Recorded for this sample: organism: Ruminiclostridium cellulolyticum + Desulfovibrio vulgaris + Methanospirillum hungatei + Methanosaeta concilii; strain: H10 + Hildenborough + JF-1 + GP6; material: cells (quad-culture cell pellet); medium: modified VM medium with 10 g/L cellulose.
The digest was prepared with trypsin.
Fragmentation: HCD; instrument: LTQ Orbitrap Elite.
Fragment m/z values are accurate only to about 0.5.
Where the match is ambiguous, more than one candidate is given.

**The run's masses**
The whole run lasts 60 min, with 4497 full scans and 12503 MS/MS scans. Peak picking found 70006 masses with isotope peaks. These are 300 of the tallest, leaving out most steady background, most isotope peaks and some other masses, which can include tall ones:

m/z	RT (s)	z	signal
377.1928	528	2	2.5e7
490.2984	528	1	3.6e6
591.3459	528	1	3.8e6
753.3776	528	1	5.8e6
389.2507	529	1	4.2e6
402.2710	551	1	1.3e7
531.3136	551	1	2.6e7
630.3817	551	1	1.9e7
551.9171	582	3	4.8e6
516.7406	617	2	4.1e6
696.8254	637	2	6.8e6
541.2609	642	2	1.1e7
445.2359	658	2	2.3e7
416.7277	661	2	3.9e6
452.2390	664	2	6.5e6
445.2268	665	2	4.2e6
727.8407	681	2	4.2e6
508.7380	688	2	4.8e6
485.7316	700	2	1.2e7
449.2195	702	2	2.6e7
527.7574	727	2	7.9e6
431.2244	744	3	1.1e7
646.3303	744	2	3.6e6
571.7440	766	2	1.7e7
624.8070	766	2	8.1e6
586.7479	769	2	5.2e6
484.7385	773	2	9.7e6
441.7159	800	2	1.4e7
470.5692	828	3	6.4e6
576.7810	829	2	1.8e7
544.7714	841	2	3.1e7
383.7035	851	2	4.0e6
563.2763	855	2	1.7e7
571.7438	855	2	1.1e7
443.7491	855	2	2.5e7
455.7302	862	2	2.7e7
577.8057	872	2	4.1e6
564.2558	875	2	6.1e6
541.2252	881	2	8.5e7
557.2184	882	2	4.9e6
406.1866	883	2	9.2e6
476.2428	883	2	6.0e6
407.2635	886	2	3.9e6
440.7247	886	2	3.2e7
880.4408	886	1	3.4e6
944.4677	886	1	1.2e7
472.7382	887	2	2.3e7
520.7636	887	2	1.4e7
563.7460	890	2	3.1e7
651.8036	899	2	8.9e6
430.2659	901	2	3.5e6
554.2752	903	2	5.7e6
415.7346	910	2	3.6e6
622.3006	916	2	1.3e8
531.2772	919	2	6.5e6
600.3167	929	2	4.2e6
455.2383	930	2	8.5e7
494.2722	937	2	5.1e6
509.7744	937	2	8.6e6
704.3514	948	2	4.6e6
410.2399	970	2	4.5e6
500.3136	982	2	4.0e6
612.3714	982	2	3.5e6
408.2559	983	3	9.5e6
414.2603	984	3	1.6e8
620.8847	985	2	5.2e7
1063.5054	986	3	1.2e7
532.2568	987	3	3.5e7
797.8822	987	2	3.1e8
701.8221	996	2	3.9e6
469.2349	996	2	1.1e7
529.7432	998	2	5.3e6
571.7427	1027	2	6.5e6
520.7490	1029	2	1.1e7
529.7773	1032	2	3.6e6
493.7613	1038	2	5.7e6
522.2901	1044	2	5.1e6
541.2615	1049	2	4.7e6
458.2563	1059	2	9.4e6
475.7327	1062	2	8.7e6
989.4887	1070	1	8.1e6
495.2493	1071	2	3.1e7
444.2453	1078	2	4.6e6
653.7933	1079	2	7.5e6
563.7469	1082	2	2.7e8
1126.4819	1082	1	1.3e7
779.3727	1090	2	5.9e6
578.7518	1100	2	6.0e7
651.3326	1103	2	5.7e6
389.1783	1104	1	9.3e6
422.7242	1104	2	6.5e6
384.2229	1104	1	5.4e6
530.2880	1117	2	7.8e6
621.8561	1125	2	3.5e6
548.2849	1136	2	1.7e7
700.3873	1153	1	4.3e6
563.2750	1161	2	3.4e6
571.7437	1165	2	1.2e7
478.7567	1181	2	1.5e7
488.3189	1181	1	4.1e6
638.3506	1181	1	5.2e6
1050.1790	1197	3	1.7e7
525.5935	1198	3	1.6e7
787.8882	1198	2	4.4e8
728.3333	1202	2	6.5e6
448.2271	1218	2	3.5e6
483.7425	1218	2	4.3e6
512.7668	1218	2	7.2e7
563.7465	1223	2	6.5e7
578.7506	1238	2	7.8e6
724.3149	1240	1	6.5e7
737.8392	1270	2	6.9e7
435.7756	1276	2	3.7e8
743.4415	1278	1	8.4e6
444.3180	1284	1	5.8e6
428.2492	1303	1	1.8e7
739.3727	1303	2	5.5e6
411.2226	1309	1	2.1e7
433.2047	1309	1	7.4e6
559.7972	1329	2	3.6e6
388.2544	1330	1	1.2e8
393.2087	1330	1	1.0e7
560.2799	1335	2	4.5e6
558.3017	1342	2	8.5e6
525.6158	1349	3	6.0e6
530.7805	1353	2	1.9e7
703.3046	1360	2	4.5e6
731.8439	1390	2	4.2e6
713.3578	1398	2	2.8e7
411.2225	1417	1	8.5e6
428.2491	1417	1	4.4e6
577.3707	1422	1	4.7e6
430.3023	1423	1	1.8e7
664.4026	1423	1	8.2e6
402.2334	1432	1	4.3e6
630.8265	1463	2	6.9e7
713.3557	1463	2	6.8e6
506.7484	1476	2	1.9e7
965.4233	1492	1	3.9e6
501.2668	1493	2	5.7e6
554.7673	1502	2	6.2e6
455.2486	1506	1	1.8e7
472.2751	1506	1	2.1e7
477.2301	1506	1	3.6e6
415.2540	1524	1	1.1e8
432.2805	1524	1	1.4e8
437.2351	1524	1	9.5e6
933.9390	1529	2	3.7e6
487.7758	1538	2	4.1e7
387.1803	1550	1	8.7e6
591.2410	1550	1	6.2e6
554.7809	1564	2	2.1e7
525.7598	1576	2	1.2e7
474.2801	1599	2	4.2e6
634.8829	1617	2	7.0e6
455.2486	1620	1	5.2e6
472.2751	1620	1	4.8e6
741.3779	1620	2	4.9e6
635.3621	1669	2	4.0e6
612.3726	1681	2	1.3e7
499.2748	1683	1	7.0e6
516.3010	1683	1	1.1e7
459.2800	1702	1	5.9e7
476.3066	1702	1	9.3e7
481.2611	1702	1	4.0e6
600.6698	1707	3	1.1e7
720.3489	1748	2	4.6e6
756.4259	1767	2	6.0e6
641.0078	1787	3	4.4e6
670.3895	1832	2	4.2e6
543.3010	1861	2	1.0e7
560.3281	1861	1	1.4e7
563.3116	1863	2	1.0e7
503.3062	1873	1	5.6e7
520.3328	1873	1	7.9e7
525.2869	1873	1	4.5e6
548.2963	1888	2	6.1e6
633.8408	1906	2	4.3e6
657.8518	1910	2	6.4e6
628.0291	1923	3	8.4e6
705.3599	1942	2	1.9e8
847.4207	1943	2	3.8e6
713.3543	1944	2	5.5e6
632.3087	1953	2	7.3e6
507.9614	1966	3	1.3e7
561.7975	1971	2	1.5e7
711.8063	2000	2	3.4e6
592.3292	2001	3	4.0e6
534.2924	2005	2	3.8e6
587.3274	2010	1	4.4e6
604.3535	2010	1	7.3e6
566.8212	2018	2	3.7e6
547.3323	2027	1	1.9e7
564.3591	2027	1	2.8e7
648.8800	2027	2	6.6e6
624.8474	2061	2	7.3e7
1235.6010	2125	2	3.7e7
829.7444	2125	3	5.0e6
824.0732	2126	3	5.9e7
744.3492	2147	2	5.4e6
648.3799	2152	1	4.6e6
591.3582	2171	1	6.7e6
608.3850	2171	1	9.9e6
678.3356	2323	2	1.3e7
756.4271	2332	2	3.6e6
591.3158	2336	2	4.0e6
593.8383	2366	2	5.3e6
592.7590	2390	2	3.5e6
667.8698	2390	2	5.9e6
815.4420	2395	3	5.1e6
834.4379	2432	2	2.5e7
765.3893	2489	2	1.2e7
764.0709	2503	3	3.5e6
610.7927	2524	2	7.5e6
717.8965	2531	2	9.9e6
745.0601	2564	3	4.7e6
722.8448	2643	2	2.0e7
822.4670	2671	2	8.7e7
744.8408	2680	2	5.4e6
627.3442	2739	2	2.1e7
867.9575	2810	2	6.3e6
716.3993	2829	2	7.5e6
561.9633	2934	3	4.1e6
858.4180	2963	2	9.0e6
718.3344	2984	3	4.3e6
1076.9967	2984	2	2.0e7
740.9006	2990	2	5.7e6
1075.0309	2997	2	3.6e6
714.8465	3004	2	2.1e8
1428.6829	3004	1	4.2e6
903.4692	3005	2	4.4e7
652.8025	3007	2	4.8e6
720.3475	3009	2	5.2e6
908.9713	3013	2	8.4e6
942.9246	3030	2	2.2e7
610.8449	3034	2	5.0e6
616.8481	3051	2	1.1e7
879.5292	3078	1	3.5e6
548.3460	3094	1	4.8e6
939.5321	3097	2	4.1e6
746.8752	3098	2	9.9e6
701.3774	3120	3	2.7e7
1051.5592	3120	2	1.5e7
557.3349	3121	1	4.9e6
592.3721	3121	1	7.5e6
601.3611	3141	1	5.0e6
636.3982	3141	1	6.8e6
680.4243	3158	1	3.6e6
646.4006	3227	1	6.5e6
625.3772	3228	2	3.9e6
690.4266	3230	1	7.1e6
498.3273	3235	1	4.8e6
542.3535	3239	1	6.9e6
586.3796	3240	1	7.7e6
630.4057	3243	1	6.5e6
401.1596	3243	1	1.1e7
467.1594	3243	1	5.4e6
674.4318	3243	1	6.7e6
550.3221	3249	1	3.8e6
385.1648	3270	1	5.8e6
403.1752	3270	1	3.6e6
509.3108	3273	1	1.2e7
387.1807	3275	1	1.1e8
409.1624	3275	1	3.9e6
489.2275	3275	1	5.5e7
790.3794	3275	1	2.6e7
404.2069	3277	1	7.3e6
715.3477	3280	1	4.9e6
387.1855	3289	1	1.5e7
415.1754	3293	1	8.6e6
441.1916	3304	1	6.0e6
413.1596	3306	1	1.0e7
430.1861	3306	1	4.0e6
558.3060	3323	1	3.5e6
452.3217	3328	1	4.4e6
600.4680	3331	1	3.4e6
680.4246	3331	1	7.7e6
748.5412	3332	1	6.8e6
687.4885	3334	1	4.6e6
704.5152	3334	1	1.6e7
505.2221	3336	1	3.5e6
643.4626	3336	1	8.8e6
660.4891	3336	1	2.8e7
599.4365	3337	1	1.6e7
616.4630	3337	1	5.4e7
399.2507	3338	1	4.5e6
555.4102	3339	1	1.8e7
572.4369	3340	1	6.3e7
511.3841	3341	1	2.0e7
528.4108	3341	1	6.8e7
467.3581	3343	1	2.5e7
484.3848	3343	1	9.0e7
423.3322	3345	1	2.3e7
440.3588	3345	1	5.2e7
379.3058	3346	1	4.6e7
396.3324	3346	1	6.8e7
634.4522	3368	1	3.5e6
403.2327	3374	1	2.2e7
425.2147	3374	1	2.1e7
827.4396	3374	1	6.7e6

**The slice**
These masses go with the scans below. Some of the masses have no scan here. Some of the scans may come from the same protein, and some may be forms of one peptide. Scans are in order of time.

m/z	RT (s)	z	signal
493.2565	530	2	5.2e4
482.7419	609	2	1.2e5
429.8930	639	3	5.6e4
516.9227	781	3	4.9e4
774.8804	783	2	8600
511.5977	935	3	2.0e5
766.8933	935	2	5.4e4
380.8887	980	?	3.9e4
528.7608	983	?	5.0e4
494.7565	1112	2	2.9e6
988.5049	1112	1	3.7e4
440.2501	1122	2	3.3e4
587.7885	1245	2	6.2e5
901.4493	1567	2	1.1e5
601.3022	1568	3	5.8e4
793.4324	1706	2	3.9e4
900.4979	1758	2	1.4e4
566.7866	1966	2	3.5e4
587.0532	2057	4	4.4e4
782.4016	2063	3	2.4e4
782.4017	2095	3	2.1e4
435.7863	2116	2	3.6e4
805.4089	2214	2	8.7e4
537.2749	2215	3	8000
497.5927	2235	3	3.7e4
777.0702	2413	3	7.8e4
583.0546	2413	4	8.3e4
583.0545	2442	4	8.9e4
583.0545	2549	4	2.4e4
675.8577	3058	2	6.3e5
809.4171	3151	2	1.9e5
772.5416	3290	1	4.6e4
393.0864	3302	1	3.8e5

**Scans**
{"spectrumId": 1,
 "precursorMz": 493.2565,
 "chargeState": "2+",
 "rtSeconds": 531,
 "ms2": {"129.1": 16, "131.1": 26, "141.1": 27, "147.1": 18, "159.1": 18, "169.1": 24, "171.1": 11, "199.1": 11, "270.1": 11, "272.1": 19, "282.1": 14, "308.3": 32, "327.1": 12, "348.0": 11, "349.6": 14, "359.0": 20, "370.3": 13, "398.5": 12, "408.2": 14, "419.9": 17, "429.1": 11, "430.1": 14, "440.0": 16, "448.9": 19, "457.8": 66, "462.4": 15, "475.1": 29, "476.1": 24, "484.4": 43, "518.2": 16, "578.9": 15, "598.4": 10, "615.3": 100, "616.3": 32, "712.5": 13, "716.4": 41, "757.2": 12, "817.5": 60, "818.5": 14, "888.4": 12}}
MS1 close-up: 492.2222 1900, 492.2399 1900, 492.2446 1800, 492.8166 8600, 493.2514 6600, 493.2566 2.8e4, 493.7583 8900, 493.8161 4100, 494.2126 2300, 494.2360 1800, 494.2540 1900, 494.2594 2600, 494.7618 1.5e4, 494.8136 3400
Peak labels: 518.2 y(4); 615.3 y(5); 308.3 y(5)++; 716.4 y(6); 359.0 y(6)++; 817.5 y(7); 457.8 y(8)++; 169.1 b(2); 270.1 b(3); 141.1 a(2); 484.4 prec-H2O++; 616.3 y(5) iso1; 818.5 y(7) iso1
Proposed peptide: APTTPQQSR (prob. 99%)

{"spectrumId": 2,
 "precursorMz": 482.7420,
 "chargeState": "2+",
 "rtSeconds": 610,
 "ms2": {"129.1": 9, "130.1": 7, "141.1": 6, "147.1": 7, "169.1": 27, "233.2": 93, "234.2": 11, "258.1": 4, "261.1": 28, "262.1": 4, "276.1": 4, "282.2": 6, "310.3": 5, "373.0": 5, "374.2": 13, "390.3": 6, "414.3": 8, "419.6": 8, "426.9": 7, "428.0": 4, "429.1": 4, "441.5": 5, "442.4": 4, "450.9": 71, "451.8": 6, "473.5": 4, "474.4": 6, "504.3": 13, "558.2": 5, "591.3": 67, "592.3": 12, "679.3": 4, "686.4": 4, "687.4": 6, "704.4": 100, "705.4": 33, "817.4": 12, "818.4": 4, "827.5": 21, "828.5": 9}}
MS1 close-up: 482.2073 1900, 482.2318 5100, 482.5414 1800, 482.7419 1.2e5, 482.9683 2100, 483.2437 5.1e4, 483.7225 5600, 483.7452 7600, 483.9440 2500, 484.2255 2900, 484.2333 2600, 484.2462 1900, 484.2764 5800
Peak labels: 147.1 y(1); 276.1 y(2); 390.3 y(3); 504.3 y(4); 591.3 y(5); 704.4 y(6); 817.4 y(7); 261.1 b(2); 374.2 b(3); 818.4 b(7); 129.1 y(1)-H2O; 258.1 y(2)-H2O; 686.4 y(6)-H2O; 687.4 y(6)-NH3; 558.2 b(5)-NH3; 233.2 a(2); 592.3 y(5) iso1; 705.4 y(6) iso1
Proposed peptide: M(ox)IISNNEK (prob. 99%)

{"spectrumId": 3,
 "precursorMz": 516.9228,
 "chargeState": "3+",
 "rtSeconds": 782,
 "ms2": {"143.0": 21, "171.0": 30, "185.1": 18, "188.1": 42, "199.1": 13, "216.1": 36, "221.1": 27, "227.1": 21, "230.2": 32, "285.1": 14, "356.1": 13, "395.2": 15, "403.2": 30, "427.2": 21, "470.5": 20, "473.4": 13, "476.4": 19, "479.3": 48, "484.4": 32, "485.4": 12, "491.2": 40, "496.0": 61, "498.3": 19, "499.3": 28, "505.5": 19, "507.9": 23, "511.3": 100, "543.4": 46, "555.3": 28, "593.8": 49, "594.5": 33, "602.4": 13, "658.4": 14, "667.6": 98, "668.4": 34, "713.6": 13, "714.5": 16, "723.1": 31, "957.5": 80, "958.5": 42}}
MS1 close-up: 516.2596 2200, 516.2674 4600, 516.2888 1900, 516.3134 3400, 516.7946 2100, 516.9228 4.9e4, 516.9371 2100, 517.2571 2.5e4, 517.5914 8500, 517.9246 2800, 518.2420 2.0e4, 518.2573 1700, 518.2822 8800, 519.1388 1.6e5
Peak labels: 403.2 y(4); 602.4 y(6); 957.5 y(9); 479.3 y(9)++; 543.4 y(10)++; 593.8 y(11)++; 667.6 y(12)++; 216.1 b(2); 470.5 y(9)-H2O++; 658.4 y(12)-H2O++; 199.1 b(2)-NH3; 713.6 b(13)-H2O++; 188.1 a(2); 511.3 prec-H2O+++; 958.5 y(9) iso1
Proposed peptide: NTFTKPEEAKPEAS (prob. 90%)

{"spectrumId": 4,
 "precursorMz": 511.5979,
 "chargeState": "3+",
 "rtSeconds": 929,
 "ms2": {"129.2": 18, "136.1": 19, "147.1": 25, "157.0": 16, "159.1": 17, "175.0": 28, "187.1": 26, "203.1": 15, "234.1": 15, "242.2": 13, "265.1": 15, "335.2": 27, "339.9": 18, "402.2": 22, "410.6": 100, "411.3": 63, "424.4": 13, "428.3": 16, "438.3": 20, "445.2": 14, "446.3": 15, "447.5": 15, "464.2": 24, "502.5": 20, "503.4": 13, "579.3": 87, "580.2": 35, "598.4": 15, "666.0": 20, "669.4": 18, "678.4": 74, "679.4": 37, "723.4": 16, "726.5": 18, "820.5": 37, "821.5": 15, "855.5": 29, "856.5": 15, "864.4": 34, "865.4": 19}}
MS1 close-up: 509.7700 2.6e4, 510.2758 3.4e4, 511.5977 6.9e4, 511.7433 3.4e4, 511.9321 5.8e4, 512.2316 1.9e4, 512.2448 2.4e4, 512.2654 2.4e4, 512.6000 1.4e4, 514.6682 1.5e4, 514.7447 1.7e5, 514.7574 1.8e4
Peak labels: 147.1 y(1); 234.1 y(2); 335.2 y(3); 464.2 y(4); 579.3 y(5); 678.4 y(6); 864.4 y(8); 242.2 b(2); 598.4 b(6); 669.4 b(7); 726.5 b(8); 855.5 b(9); 428.3 b(9)++; 580.2 y(5) iso1; 679.4 y(6) iso1; 856.5 b(9) iso1; 865.4 y(8) iso1
Proposed peptide: LKVAEGAGEVDETSK (prob. 99%)

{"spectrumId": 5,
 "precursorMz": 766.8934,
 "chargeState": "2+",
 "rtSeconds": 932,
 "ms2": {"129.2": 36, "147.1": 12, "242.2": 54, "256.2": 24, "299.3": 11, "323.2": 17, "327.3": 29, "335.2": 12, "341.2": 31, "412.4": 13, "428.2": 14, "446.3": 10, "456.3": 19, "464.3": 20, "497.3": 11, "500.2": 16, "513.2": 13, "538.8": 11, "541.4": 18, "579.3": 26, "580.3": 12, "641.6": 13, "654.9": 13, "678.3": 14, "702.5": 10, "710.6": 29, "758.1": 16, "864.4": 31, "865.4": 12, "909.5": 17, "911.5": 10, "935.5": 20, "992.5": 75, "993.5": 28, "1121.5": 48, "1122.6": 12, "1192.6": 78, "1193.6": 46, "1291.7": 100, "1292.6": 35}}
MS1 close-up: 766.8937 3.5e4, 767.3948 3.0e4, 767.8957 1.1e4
The same neutral mass as scan 4, in a different charge state and at about the same time. Shared peaks include scan 4's b(2), y(1), y(3), y(4), y(5), y(6) and y(8).
Peak labels: 147.1 y(1); 335.2 y(3); 464.3 y(4); 579.3 y(5); 678.3 y(6); 864.4 y(8); 935.5 y(9); 992.5 y(10); 1121.5 y(11); 1192.6 y(12); 1291.7 y(13); 710.6 y(14)++; 242.2 b(2); 341.2 b(3); 412.4 b(4); 541.4 b(5); 129.2 y(1)-H2O; 446.3 y(4)-H2O; 323.2 b(3)-H2O; 758.1 prec-H2O++; 865.4 y(8) iso1; 993.5 y(10) iso1; 1122.6 y(11) iso1; 1193.6 y(12) iso1; 1292.6 y(13) iso1
Proposed peptide: LKVAEGAGEVDETSK (prob. 99%)

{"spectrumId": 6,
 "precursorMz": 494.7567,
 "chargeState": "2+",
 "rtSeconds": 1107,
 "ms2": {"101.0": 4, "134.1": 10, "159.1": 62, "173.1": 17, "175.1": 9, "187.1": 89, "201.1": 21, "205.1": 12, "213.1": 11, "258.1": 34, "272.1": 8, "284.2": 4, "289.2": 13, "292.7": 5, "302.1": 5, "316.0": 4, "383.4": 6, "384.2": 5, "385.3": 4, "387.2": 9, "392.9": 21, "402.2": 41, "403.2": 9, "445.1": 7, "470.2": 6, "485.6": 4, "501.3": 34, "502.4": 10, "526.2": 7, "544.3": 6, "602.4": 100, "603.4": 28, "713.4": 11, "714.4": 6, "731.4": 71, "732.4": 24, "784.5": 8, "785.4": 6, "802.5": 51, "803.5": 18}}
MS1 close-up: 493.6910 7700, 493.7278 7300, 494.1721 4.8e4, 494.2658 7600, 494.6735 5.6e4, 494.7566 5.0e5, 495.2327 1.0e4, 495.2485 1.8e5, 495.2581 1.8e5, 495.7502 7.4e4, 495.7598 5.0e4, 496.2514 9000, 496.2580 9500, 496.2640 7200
Peak labels: 175.1 y(1); 289.2 y(2); 402.2 y(3); 501.3 y(4); 602.4 y(5); 731.4 y(6); 802.5 y(7); 187.1 b(2); 258.1 b(3); 387.2 b(4); 272.1 y(2)-NH3; 292.7 y(5)-H2O++; 713.4 y(6)-H2O; 784.5 y(7)-H2O; 392.9 y(7)-H2O++; 470.2 b(5)-H2O; 159.1 a(2); 403.2 y(3) iso1; 502.4 y(4) iso1; 603.4 y(5) iso1; 732.4 y(6) iso1; 803.5 y(7) iso1
Proposed peptide: DAAETVLNR (prob. 99%)

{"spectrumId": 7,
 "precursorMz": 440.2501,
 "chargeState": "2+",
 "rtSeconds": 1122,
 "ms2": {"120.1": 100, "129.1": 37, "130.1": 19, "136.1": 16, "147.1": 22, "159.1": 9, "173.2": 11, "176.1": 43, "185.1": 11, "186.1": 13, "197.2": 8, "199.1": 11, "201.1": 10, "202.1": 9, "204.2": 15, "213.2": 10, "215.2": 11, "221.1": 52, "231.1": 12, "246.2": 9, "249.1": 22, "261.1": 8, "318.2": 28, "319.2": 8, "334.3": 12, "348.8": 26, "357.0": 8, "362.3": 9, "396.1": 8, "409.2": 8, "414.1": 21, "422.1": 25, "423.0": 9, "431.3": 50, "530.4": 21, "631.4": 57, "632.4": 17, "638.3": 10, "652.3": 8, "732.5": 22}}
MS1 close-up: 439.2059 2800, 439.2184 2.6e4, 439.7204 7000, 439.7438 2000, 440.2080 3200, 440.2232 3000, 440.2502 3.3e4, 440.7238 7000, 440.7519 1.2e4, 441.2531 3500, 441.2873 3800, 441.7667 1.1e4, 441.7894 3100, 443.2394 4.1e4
Peak labels: 147.1 y(1); 204.2 y(2); 318.2 y(3); 530.4 y(5); 631.4 y(6); 732.5 y(7); 249.1 b(2); 129.1 y(1)-H2O; 186.1 y(2)-H2O; 231.1 b(2)-H2O; 221.1 a(2); 632.4 y(6) iso1
Proposed peptide: FTTVLNGK (prob. 99%)

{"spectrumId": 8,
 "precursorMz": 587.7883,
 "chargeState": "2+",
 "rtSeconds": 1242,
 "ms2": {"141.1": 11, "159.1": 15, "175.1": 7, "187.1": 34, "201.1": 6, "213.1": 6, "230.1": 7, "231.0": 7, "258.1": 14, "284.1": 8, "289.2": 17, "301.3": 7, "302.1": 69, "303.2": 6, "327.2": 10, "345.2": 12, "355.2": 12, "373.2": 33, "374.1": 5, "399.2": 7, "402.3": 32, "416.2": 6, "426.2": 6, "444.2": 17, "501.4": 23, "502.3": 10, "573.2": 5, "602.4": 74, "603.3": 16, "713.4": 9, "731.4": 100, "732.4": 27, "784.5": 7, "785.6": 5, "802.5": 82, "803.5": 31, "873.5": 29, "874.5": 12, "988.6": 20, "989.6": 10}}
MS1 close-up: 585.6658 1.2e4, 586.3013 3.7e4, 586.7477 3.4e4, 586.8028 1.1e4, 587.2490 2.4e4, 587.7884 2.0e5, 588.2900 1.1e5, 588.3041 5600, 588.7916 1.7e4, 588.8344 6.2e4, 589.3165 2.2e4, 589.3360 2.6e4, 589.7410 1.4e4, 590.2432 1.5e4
Compared with scan 6, this peptide measures about 186.06 Da heavier. Shared peaks include scan 6's y(1), y(2), y(3), y(4), y(5), y(6) and y(7). Shifted by that mass: that scan's b(2) to 373.2 (b(4) here), b(3) to 444.2 (b(5) here), b(4) to 573.2 (b(6) here).
Peak labels: 175.1 y(1); 289.2 y(2); 402.3 y(3); 501.4 y(4); 602.4 y(5); 731.4 y(6); 802.5 y(7); 873.5 y(8); 988.6 y(9); 187.1 b(2); 302.1 b(3); 373.2 b(4); 444.2 b(5); 573.2 b(6); 713.4 y(6)-H2O; 784.5 y(7)-H2O; 284.1 b(3)-H2O; 355.2 b(4)-H2O; 426.2 b(5)-H2O; 159.1 a(2); 345.2 a(4); 416.2 a(5); 374.1 b(4) iso1; 502.3 y(4) iso1; 603.3 y(5) iso1; 732.4 y(6) iso1; 803.5 y(7) iso1; 874.5 y(8) iso1; 989.6 y(9) iso1
Proposed peptide: ADDAAETVLNR (prob. 99%)

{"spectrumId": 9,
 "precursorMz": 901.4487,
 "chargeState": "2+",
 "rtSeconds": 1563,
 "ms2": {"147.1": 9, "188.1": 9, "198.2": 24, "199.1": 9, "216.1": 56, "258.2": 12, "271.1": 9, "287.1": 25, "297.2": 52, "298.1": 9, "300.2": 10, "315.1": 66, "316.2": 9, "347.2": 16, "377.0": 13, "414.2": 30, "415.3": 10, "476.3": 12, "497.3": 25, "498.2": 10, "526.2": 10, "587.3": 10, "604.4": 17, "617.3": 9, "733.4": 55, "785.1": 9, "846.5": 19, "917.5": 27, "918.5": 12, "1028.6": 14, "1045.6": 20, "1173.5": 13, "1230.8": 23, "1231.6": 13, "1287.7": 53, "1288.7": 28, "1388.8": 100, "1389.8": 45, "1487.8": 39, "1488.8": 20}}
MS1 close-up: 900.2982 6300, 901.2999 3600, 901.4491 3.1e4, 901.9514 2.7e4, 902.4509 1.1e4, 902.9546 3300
Peak labels: 147.1 y(1); 347.2 y(3); 476.3 y(4); 604.4 y(5); 733.4 y(6); 846.5 y(7); 917.5 y(8); 1045.6 y(9); 1173.5 y(10); 1230.8 y(11); 1287.7 y(12); 1388.8 y(13); 1487.8 y(14); 216.1 b(2); 315.1 b(3); 414.2 b(4); 258.2 y(2)-H2O; 1028.6 y(9)-NH3; 785.1 y(15)-H2O++; 198.2 b(2)-H2O; 297.2 b(3)-H2O; 497.3 b(5)-H2O; 188.1 a(2); 287.1 a(3); 587.3 y(5)-NH3 or y(10)++; 415.3 b(4) iso1; 498.2 b(5)-H2O iso1; 918.5 y(8) iso1; 1231.6 y(11) iso1; 1288.7 y(12) iso1; 1389.8 y(13) iso1; 1488.8 y(14) iso1
Proposed peptide: NTVVTGGQQAIEQEAEK (prob. 99%)

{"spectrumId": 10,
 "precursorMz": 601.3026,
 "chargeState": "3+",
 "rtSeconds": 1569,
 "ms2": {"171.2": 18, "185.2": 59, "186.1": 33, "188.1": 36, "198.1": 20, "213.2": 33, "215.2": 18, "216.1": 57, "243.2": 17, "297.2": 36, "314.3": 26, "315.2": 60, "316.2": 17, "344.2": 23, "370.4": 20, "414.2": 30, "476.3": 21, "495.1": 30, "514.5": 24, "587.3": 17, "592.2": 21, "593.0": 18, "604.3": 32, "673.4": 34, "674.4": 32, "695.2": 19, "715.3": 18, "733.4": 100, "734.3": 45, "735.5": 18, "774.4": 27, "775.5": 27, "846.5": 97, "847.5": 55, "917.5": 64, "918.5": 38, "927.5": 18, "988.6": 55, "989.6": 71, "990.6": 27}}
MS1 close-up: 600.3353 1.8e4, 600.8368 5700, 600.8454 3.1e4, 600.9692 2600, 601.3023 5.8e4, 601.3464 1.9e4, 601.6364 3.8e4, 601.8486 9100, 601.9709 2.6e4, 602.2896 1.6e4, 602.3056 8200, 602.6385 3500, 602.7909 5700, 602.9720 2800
The same neutral mass as scan 9, at another charge and at about the same time. Shared peaks include scan 9's b(2), b(3), b(4), y(4), y(5), y(6), y(7) and y(8).
Peak labels: 476.3 y(4); 604.3 y(5); 733.4 y(6); 846.5 y(7); 917.5 y(8); 695.2 y(13)++; 216.1 b(2); 315.2 b(3); 414.2 b(4); 715.3 y(6)-H2O; 198.1 b(2)-H2O; 297.2 b(3)-H2O; 370.4 b(8)-H2O++; 188.1 a(2); 587.3 y(10)++ or y(5)-NH3; 734.3 y(6) iso1; 847.5 y(7) iso1; 918.5 y(8) iso1
Proposed peptide: NTVVTGGQQAIEQEAEK (prob. 99%)

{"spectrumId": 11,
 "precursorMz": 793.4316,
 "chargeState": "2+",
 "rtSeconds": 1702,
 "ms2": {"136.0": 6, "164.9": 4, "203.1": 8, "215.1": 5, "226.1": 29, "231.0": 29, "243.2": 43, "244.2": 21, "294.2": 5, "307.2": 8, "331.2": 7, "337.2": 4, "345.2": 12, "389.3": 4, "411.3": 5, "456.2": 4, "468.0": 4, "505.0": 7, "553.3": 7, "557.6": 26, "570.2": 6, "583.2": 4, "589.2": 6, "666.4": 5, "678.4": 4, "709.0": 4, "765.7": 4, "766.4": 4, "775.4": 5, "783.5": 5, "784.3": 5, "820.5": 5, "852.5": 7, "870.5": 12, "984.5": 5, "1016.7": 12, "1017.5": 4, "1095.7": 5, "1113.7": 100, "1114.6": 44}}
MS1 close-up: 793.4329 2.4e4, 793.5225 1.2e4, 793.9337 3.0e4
Peak labels: 331.2 y(3); 678.4 y(6); 1016.7 y(10); 1113.7 y(11); 557.6 y(11)++; 231.0 b(2); 345.2 b(3); 570.2 b(5); 226.1 y(2)-H2O; 1095.7 y(11)-H2O; 456.2 b(4)-NH3; 553.3 b(5)-NH3; 203.1 a(2); 1017.5 y(10) iso1; 1114.6 y(11) iso1
Proposed peptide: TENKPPVAAFTVSPK (prob. 99%)

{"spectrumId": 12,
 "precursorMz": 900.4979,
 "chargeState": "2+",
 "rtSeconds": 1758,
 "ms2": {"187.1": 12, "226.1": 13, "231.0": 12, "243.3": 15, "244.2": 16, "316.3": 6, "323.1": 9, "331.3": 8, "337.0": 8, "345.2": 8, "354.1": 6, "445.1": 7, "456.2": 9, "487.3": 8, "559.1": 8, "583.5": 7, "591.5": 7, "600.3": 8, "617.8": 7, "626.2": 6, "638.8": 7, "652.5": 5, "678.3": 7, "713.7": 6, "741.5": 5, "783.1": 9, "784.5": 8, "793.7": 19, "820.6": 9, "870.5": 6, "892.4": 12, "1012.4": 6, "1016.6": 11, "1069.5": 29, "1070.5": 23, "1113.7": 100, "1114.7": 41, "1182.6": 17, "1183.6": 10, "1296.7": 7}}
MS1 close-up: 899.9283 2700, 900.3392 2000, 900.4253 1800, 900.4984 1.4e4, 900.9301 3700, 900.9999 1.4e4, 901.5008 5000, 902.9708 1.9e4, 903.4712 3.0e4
Relative to scan 11, this peptide measures about 214.13 Da heavier. The peaks in common include that scan's y(3), y(6), y(10) and y(11). Shifted by that mass: scan 11's b(2) to 445.1 (b(4) here), b(5) to 784.5 (b(7) here).
Peak labels: 244.2 y(2); 331.3 y(3); 678.3 y(6); 820.6 y(8); 1016.6 y(10); 1113.7 y(11); 793.7 y(15)++; 316.3 b(3); 445.1 b(4); 784.5 b(7); 226.1 y(2)-H2O; 187.1 a(2); 892.4 prec-NH3++; 1114.7 y(11) iso1
Proposed peptide: TITENKPPVAAFTVSPK (prob. 99%)

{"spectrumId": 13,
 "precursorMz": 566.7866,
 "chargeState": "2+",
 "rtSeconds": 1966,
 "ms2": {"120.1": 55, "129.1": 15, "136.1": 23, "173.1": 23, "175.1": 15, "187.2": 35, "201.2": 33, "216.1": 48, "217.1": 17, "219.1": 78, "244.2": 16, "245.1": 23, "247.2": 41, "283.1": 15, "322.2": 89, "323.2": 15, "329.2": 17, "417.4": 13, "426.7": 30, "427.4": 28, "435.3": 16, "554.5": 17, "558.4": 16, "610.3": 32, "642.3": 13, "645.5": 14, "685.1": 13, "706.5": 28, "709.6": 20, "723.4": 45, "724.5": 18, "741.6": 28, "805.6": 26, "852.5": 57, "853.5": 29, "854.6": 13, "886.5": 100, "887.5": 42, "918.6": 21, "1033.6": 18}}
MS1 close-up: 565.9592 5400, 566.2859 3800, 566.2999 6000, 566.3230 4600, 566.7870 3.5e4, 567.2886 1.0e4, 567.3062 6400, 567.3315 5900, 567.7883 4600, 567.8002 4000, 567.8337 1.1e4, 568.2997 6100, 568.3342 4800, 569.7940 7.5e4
Peak labels: 610.3 y(5); 723.4 y(6); 886.5 y(7); 1033.6 y(8); 247.2 b(2); 129.1 y(1)-H2O; 201.2 y(2)-NH3; 706.5 y(6)-NH3; 219.1 a(2); 120.1 Imm-F; 136.1 Imm-Y; 724.5 y(6) iso1; 887.5 y(7) iso1
Proposed peptide: VFYLNDYAK (prob. 85%)

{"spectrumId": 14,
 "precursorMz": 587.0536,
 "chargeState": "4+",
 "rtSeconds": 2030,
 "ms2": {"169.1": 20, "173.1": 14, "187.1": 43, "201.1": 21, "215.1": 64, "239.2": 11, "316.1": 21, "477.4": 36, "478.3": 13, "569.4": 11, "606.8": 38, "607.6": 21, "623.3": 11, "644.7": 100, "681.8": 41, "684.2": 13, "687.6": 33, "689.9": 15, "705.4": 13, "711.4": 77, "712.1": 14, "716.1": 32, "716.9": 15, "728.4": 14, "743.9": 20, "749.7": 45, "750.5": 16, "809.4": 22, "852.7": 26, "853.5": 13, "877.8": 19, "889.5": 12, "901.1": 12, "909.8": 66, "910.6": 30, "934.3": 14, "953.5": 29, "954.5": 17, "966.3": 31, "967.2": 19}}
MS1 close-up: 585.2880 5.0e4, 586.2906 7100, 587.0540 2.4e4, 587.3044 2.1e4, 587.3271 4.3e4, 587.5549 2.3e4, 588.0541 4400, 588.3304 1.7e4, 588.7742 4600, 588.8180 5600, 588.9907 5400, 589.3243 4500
Peak labels: 953.5 y(8); 477.4 y(8)++; 716.1 y(12)++; 809.4 y(14)++; 852.7 y(15)++; 909.8 y(16)++; 606.8 y(16)+++; 966.3 y(17)++; 644.7 y(17)+++; 687.6 y(18)+++; 749.7 y(20)+++; 215.1 b(2); 187.1 a(2); 711.4 y(19)+++ or b(7)-H2O; 954.5 y(8) iso1
Proposed peptide: VDAEINSSVHVLKPGQTM(ox)TFR (prob. 90%)

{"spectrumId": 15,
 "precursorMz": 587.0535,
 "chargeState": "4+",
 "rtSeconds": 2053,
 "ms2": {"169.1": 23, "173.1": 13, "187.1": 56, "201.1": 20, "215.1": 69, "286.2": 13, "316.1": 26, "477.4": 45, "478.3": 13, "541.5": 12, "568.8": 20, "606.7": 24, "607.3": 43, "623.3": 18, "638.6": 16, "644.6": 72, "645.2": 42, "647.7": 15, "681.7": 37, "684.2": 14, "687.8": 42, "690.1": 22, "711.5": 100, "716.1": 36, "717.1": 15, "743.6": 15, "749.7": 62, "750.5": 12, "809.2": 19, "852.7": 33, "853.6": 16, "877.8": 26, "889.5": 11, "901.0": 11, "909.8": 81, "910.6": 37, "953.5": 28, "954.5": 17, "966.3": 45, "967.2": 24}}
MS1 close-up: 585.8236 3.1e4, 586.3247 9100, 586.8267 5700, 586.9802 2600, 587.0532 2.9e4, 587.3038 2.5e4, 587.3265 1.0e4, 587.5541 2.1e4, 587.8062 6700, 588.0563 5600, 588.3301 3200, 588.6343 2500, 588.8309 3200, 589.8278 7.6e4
Same precursor as scan 14 and at about the same time. Shared peaks include scan 14's y(12)++, y(14)++, y(15)++, y(16)++, y(16)+++, y(17)++, y(17)+++ and y(20)+++.
Peak labels: 953.5 y(8); 541.5 y(9)++; 647.7 y(11)++; 716.1 y(12)++; 809.2 y(14)++; 852.7 y(15)++; 568.8 y(15)+++; 909.8 y(16)++; 606.7 y(16)+++; 966.3 y(17)++; 644.6 y(17)+++; 749.7 y(20)+++; 215.1 b(2); 286.2 b(3); 187.1 a(2); 638.6 y(11)-H2O++ or y(17)-H2O+++; 687.8 y(18)+++ or b(13)-H2O++; 711.5 y(19)+++ or b(7)-H2O; 954.5 y(8) iso1
Proposed peptide: VDAEINSSVHVLKPGQTM(ox)TFR (prob. 98%)

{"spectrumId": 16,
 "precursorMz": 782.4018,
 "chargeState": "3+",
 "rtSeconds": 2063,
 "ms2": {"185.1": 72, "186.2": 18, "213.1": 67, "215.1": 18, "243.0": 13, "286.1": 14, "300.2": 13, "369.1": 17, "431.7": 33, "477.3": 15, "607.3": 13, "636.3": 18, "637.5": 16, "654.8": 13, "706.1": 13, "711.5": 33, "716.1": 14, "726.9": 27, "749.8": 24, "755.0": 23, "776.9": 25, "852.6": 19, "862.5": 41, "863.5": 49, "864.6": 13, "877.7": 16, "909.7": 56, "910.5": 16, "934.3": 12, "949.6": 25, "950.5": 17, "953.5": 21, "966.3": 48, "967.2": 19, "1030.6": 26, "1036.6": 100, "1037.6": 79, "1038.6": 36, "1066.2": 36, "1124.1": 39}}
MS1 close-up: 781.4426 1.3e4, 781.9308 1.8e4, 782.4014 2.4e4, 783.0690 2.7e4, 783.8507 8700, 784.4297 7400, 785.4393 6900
Same neutral mass as scan 15, in a different charge state and at about the same time. The peaks in common include that scan's b(2), b(3), y(8), y(12)++, y(15)++, y(16)++, y(17)++ and y(20)+++.
Peak labels: 953.5 y(8); 477.3 y(8)++; 716.1 y(12)++; 852.6 y(15)++; 909.7 y(16)++; 966.3 y(17)++; 1030.6 y(18)++; 1066.2 y(19)++; 749.8 y(20)+++; 215.1 b(2); 286.1 b(3); 711.5 y(19)+++ or b(7)-H2O
Proposed peptide: VDAEINSSVHVLKPGQTM(ox)TFR (prob. 90%)

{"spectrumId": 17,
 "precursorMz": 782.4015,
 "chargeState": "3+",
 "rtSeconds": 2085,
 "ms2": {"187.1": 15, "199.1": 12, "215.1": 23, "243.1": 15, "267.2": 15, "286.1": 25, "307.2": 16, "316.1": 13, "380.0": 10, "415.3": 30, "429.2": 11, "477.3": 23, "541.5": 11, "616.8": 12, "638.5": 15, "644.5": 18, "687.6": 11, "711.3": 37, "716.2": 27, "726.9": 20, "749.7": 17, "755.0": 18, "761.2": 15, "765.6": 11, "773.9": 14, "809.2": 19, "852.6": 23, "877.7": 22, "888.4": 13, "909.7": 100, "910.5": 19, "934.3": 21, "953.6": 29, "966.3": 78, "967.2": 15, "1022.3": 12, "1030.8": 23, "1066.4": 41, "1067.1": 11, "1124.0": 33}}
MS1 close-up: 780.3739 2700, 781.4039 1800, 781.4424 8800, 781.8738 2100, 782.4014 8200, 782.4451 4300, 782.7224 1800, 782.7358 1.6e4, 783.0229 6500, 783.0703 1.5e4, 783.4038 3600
The same precursor as scan 16 and at about the same time. Recurring here: scan 16's y(8)++, y(12)++, y(15)++, y(16)++, y(17)++, y(18)++, y(19)++ and y(20)+++.
Peak labels: 953.6 y(8); 477.3 y(8)++; 541.5 y(9)++; 716.2 y(12)++; 809.2 y(14)++; 852.6 y(15)++; 909.7 y(16)++; 966.3 y(17)++; 644.5 y(17)+++; 1030.8 y(18)++; 687.6 y(18)+++; 1066.4 y(19)++; 1124.0 y(20)++; 749.7 y(20)+++; 215.1 b(2); 286.1 b(3); 415.3 b(4); 773.9 b(15)++; 888.4 b(17)++; 187.1 a(2); 638.5 y(11)-H2O++ or y(17)-H2O+++; 711.3 y(19)+++ or b(7)-H2O
Proposed peptide: VDAEINSSVHVLKPGQTM(ox)TFR (prob. 99%)

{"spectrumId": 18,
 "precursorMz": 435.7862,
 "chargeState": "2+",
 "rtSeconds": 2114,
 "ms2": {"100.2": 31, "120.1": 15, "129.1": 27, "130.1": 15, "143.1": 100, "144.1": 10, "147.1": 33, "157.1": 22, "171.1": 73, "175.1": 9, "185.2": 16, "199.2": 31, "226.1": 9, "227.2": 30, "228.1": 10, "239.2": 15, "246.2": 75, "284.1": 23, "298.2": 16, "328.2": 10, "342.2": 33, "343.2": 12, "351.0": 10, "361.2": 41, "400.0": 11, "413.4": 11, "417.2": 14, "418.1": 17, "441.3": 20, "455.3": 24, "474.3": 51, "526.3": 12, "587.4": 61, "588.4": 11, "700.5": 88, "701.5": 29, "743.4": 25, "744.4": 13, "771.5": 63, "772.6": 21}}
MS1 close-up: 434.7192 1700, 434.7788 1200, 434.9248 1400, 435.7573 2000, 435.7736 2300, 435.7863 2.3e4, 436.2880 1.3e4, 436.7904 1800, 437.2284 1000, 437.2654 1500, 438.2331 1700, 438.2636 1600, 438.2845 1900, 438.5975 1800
Peak labels: 147.1 y(1); 246.2 y(2); 361.2 y(3); 474.3 y(4); 587.4 y(5); 700.5 y(6); 351.0 y(6)++; 771.5 y(7); 171.1 b(2); 284.1 b(3); 129.1 y(1)-H2O; 143.1 a(2); 588.4 y(5) iso1; 701.5 y(6) iso1; 772.6 y(7) iso1
Proposed peptide: VALLIDVK (prob. 99%)

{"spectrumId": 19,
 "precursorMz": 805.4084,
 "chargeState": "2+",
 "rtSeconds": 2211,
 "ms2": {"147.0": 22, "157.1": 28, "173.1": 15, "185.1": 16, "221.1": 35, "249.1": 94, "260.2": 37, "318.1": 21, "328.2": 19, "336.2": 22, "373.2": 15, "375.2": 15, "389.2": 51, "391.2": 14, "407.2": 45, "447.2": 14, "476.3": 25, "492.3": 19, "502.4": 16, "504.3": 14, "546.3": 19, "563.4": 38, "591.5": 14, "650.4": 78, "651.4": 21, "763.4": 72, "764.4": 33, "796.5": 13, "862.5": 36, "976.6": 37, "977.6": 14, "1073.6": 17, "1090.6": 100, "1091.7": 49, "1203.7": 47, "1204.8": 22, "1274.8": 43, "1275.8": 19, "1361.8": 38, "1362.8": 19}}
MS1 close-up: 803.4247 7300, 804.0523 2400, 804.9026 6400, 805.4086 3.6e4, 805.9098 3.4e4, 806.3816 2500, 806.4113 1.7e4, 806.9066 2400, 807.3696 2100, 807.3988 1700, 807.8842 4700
Peak labels: 147.0 y(1); 260.2 y(2); 375.2 y(3); 476.3 y(4); 563.4 y(5); 650.4 y(6); 763.4 y(7); 862.5 y(8); 976.6 y(9); 1090.6 y(10); 1203.7 y(11); 1274.8 y(12); 1361.8 y(13); 249.1 b(2); 336.2 b(3); 407.2 b(4); 546.3 y(5)-NH3; 373.2 y(7)-H2O++; 1073.6 y(10)-NH3; 318.1 b(3)-H2O; 389.2 b(4)-H2O; 502.4 b(5)-H2O; 221.1 a(2); 492.3 a(5); 796.5 prec-H2O++; 651.4 y(6) iso1; 764.4 y(7) iso1; 977.6 y(9) iso1; 1091.7 y(10) iso1; 1204.8 y(11) iso1; 1275.8 y(12) iso1; 1362.8 y(13) iso1
Proposed peptide: M(ox)TSAINNVLSSTDIK (prob. 99%)

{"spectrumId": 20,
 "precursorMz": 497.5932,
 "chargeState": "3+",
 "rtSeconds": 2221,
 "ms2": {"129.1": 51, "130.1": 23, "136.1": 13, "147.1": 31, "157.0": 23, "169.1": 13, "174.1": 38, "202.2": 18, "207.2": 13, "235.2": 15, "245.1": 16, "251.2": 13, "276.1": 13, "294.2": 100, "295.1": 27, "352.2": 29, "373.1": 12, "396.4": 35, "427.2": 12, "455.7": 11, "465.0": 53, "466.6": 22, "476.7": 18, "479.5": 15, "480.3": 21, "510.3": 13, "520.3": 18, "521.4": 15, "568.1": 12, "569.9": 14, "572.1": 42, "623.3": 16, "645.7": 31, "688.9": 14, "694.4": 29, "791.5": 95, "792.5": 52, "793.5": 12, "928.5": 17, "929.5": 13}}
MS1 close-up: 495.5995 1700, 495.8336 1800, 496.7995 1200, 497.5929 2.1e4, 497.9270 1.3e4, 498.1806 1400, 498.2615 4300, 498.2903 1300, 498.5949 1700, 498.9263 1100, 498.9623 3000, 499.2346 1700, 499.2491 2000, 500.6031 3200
Peak labels: 147.1 y(1); 294.2 y(2); 510.3 y(4); 623.3 y(5); 694.4 y(6); 791.5 y(7); 396.4 y(7)++; 928.5 y(8); 465.0 y(8)++; 572.1 y(10)++; 645.7 y(11)++; 688.9 y(12)++; 202.2 b(2); 129.1 y(1)-H2O; 276.1 y(2)-H2O; 174.1 a(2); 792.5 y(7) iso1
Proposed peptide: NSFTIHPAITDFK (prob. 99%)

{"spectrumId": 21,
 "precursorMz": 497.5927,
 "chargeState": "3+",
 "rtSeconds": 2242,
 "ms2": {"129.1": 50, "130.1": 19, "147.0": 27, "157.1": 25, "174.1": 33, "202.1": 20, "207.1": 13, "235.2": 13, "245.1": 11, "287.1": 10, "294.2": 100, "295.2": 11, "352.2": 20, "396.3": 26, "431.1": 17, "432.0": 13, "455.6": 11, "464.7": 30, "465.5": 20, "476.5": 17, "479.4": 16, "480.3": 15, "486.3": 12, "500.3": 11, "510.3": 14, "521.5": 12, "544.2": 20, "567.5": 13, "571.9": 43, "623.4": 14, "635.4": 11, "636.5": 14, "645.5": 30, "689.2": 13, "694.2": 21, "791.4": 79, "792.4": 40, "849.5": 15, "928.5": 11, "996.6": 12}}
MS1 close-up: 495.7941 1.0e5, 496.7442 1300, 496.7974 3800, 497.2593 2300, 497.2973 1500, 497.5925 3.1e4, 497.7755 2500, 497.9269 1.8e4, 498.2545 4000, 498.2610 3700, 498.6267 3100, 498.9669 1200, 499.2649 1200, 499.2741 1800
The same precursor as scan 20 and at about the same time. The peaks in common include that scan's y(5), y(7), y(7)++, y(8), y(8)++, y(10)++, y(11)++ and y(12)++.
Peak labels: 147.0 y(1); 294.2 y(2); 510.3 y(4); 623.4 y(5); 791.4 y(7); 396.3 y(7)++; 928.5 y(8); 464.7 y(8)++; 521.5 y(9)++; 571.9 y(10)++; 645.5 y(11)++; 689.2 y(12)++; 202.1 b(2); 129.1 y(1)-H2O; 636.5 y(11)-H2O++; 174.1 a(2); 792.4 y(7) iso1
Proposed peptide: NSFTIHPAITDFK (prob. 99%)

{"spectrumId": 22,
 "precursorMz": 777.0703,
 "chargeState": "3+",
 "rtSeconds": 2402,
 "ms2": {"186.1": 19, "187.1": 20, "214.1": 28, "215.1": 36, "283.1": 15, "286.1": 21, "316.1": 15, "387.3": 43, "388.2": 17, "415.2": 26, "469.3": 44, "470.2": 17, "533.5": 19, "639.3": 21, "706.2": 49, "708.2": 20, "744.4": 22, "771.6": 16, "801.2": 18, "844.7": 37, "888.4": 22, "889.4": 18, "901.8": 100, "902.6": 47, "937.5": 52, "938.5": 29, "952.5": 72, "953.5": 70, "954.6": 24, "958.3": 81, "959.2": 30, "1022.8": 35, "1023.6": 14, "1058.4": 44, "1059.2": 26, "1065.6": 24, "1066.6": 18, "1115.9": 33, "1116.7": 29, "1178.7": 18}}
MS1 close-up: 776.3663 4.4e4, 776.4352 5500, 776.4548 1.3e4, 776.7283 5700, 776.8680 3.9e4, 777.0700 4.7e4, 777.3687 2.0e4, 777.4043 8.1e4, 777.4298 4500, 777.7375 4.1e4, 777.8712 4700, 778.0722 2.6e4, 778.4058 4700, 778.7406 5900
Relative to scan 17, the neutral mass is about 15.99 Da lighter. Recurring here: that scan's b(2), b(3), b(4) and b(17)++. Moved by the same mass, divided by the ion's charge: scan 17's y(8) to 937.5, y(8)++ to 469.3, y(9)++ to 533.5, y(12)++ to 708.2, y(14)++ to 801.2.
Peak labels: 937.5 y(8); 469.3 y(8)++; 1065.6 y(9); 533.5 y(9)++; 1178.7 y(10); 708.2 y(12)++; 801.2 y(14)++; 844.7 y(15)++; 901.8 y(16)++; 958.3 y(17)++; 1022.8 y(18)++; 1058.4 y(19)++; 706.2 y(19)+++; 1115.9 y(20)++; 744.4 y(20)+++; 215.1 b(2); 286.1 b(3); 415.2 b(4); 888.4 b(17)++; 187.1 a(2); 639.3 y(11)++ or y(17)+++; 938.5 y(8) iso1; 1066.6 y(9) iso1
Proposed peptide: VDAEINSSVHVLKPGQTMTFR (prob. 99%)

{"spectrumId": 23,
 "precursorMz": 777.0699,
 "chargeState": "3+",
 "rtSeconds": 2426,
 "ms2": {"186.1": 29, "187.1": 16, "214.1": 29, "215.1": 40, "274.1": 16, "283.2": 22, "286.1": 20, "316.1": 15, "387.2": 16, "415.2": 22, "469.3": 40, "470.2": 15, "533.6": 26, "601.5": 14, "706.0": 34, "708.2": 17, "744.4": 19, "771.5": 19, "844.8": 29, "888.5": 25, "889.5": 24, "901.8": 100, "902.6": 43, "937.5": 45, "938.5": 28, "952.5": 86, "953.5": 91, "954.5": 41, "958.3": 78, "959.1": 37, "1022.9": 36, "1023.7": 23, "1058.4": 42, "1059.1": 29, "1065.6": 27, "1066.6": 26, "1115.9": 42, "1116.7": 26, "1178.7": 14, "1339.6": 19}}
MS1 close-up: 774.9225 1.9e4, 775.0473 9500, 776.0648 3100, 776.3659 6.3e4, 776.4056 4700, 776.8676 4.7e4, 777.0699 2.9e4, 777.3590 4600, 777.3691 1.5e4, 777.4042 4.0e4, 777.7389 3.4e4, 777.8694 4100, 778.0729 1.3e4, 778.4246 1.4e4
The same precursor as scan 22 and at about the same time. Recurring here: scan 22's y(15)++, y(16)++, y(17)++, y(18)++, y(19)++, y(19)+++, y(20)++ and y(20)+++.
Peak labels: 937.5 y(8); 469.3 y(8)++; 1065.6 y(9); 533.6 y(9)++; 1178.7 y(10); 708.2 y(12)++; 844.8 y(15)++; 901.8 y(16)++; 601.5 y(16)+++; 958.3 y(17)++; 1022.9 y(18)++; 1058.4 y(19)++; 706.0 y(19)+++; 1115.9 y(20)++; 744.4 y(20)+++; 215.1 b(2); 286.1 b(3); 415.2 b(4); 888.5 b(17)++; 387.2 a(4); 771.5 prec-H2O+++; 938.5 y(8) iso1
Proposed peptide: VDAEINSSVHVLKPGQTMTFR (prob. 99%)

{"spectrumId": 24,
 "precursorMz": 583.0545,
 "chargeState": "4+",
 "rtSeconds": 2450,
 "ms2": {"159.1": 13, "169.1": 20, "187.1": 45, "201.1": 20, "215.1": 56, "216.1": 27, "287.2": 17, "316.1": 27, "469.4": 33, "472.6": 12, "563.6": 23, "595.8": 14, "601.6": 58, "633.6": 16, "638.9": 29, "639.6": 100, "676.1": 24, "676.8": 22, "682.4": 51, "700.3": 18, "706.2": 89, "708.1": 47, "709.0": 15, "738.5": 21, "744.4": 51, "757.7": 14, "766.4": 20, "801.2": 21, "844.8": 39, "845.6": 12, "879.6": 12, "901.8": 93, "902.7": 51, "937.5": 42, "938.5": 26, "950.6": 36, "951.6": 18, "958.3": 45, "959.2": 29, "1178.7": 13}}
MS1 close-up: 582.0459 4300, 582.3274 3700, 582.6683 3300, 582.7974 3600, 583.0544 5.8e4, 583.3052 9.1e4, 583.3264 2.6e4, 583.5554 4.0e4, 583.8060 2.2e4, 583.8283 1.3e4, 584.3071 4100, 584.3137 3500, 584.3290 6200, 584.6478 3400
The same neutral mass as scan 22, at another charge. Shared peaks include scan 22's y(10), y(12)++, y(14)++, y(15)++, y(16)++, y(17)++, y(19)+++ and y(20)+++.
Peak labels: 937.5 y(8); 469.4 y(8)++; 1178.7 y(10); 639.6 y(11)++; 708.1 y(12)++; 472.6 y(12)+++; 757.7 y(13)++; 801.2 y(14)++; 844.8 y(15)++; 563.6 y(15)+++; 901.8 y(16)++; 601.6 y(16)+++; 958.3 y(17)++; 682.4 y(18)+++; 706.2 y(19)+++; 744.4 y(20)+++; 215.1 b(2); 766.4 y(6)-NH3; 879.6 b(17)-H2O++; 187.1 a(2); 938.5 y(8) iso1
Proposed peptide: VDAEINSSVHVLKPGQTMTFR (prob. 99%)

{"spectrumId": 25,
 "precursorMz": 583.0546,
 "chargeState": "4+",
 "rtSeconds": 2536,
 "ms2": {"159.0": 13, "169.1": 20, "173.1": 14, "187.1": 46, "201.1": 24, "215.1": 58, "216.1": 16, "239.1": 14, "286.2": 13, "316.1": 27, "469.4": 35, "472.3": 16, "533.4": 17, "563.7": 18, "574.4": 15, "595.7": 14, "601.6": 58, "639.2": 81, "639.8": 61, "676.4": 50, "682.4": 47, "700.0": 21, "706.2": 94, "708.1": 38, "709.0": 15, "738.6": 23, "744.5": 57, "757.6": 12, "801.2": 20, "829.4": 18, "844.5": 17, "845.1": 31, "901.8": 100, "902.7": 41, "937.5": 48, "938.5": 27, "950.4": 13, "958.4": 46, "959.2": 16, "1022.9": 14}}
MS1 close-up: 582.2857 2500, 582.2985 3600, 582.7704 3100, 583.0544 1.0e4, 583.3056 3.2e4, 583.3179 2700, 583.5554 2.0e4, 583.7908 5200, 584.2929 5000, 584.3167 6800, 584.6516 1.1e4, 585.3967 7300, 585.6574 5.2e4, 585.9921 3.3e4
The same neutral mass as scan 22, in a different charge state, but 2 min later. Recurring here: that scan's y(8)++, y(9)++, y(12)++, y(14)++, y(15)++, y(16)++, y(17)++ and y(18)++.
Peak labels: 937.5 y(8); 469.4 y(8)++; 533.4 y(9)++; 639.8 y(11)++; 708.1 y(12)++; 472.3 y(12)+++; 757.6 y(13)++; 801.2 y(14)++; 844.5 y(15)++; 563.7 y(15)+++; 901.8 y(16)++; 601.6 y(16)+++; 958.4 y(17)++; 1022.9 y(18)++; 682.4 y(18)+++; 215.1 b(2); 286.2 b(3); 187.1 a(2); 938.5 y(8) iso1
Proposed peptide: VDAEINSSVHVLKPGQTMTFR (prob. 99%)

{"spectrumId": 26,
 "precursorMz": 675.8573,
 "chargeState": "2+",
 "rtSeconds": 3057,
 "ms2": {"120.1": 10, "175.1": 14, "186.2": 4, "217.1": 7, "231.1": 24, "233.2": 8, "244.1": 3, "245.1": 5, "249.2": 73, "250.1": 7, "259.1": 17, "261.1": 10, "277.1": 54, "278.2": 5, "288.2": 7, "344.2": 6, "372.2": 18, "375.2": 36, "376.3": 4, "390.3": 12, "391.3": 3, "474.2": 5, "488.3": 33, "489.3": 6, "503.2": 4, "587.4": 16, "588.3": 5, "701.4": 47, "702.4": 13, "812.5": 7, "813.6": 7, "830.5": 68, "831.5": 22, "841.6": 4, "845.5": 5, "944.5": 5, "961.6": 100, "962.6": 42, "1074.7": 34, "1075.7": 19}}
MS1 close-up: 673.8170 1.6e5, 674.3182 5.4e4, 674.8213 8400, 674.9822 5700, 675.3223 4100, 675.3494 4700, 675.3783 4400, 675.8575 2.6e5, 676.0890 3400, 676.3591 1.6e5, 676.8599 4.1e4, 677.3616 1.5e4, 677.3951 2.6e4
Peak labels: 175.1 y(1); 288.2 y(2); 375.2 y(3); 488.3 y(4); 587.4 y(5); 701.4 y(6); 830.5 y(7); 961.6 y(8); 1074.7 y(9); 277.1 b(2); 390.3 b(3); 812.5 y(7)-H2O; 944.5 y(8)-NH3; 259.1 b(2)-H2O; 372.2 b(3)-H2O; 503.2 b(4)-H2O; 845.5 b(7)-H2O; 249.2 a(2); 120.1 Imm-F; 376.3 y(3) iso1; 391.3 b(3) iso1; 489.3 y(4) iso1; 588.3 y(5) iso1; 702.4 y(6) iso1; 831.5 y(7) iso1; 962.6 y(8) iso1; 1075.7 y(9) iso1
Proposed peptide: EFIMENVLSLR (prob. 99%)

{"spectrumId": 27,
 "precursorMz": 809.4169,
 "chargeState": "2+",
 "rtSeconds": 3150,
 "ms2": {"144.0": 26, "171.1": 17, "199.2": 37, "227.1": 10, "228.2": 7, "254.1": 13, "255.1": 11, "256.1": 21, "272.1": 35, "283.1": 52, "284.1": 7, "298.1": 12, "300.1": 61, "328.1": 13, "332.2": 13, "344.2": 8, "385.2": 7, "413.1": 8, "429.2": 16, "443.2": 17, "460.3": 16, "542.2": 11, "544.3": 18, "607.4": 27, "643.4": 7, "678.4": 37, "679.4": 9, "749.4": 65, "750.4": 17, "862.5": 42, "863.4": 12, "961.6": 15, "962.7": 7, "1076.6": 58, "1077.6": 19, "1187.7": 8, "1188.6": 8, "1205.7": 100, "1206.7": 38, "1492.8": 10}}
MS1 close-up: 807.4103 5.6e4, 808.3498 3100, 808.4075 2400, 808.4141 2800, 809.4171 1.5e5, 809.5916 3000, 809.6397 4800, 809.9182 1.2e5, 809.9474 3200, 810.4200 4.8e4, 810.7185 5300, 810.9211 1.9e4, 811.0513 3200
Peak labels: nothing assigned
Proposed peptide: no confident match

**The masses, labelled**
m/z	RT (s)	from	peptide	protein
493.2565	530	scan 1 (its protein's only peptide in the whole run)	APTTPQQSR	Uncharacterized protein (F4BU14) (rests on one peptide)
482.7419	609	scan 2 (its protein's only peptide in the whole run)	M(ox)IISNNEK	Transcriptional regulator, MarR family (B8I2G8) (rests on one peptide)
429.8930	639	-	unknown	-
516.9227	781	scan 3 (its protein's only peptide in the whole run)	NTFTKPEEAKPEAS	rpsX (rests on one peptide)
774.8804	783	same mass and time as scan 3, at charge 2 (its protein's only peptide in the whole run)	NTFTKPEEAKPEAS	rpsX (rests on one peptide)
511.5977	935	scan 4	LKVAEGAGEVDETSK	adk
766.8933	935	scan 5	LKVAEGAGEVDETSK	adk
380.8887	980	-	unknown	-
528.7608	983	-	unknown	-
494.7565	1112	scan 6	DAAETVLNR	adk
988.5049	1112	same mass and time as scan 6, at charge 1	DAAETVLNR	adk
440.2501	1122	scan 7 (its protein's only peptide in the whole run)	FTTVLNGK	Beta-ketoacyl synthase (B8I8K1) (rests on one peptide)
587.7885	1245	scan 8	ADDAAETVLNR	adk
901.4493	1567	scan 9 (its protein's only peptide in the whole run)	NTVVTGGQQAIEQEAEK	Uncharacterized protein (B8I3E0) (rests on one peptide)
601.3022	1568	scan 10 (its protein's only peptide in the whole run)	NTVVTGGQQAIEQEAEK	Uncharacterized protein (B8I3E0) (rests on one peptide)
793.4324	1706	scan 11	TENKPPVAAFTVSPK	cellulase (B8I5Z5)
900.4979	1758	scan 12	TITENKPPVAAFTVSPK	cellulase (B8I5Z5)
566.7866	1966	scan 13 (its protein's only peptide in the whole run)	VFYLNDYAK	ABC transporter related (B8I0M9) (rests on one peptide)
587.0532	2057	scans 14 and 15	VDAEINSSVHVLKPGQTM(ox)TFR	cellulase (B8I5Z5)
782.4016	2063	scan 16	VDAEINSSVHVLKPGQTM(ox)TFR	cellulase (B8I5Z5)
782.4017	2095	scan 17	VDAEINSSVHVLKPGQTM(ox)TFR	cellulase (B8I5Z5)
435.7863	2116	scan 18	VALLIDVK	adk
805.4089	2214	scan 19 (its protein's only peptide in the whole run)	M(ox)TSAINNVLSSTDIK	GerMN domain-containing protein (B8I624) (rests on one peptide)
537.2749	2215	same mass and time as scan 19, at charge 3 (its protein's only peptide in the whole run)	M(ox)TSAINNVLSSTDIK	GerMN domain-containing protein (B8I624) (rests on one peptide)
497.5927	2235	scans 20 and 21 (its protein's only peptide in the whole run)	NSFTIHPAITDFK	cellulase (B8I0L6) (rests on one peptide)
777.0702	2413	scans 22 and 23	VDAEINSSVHVLKPGQTMTFR	cellulase (B8I5Z5)
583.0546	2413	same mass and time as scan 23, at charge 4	VDAEINSSVHVLKPGQTMTFR	cellulase (B8I5Z5)
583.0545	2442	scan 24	VDAEINSSVHVLKPGQTMTFR	cellulase (B8I5Z5)
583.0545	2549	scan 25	VDAEINSSVHVLKPGQTMTFR	cellulase (B8I5Z5)
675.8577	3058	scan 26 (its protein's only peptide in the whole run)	EFIMENVLSLR	Transcription activator effector binding (B8HZV9) (rests on one peptide)
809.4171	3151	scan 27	unknown	-
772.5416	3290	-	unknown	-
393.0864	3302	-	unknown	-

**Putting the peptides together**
- Scans 4, 5, 6, 8 and 18: 4 peptides of Adenylate kinase (adk, B8I800). These scans cover residues 109-116, 161-171 and 192-206 of its 214 residues.
- Scans 11, 12, 14, 15, 16, 17, 22, 23, 24 and 25: 3 peptides of cellulase (Ccel_0429, B8I5Z5). These scans cover residues 613-629 and 757-777 of its 861 residues.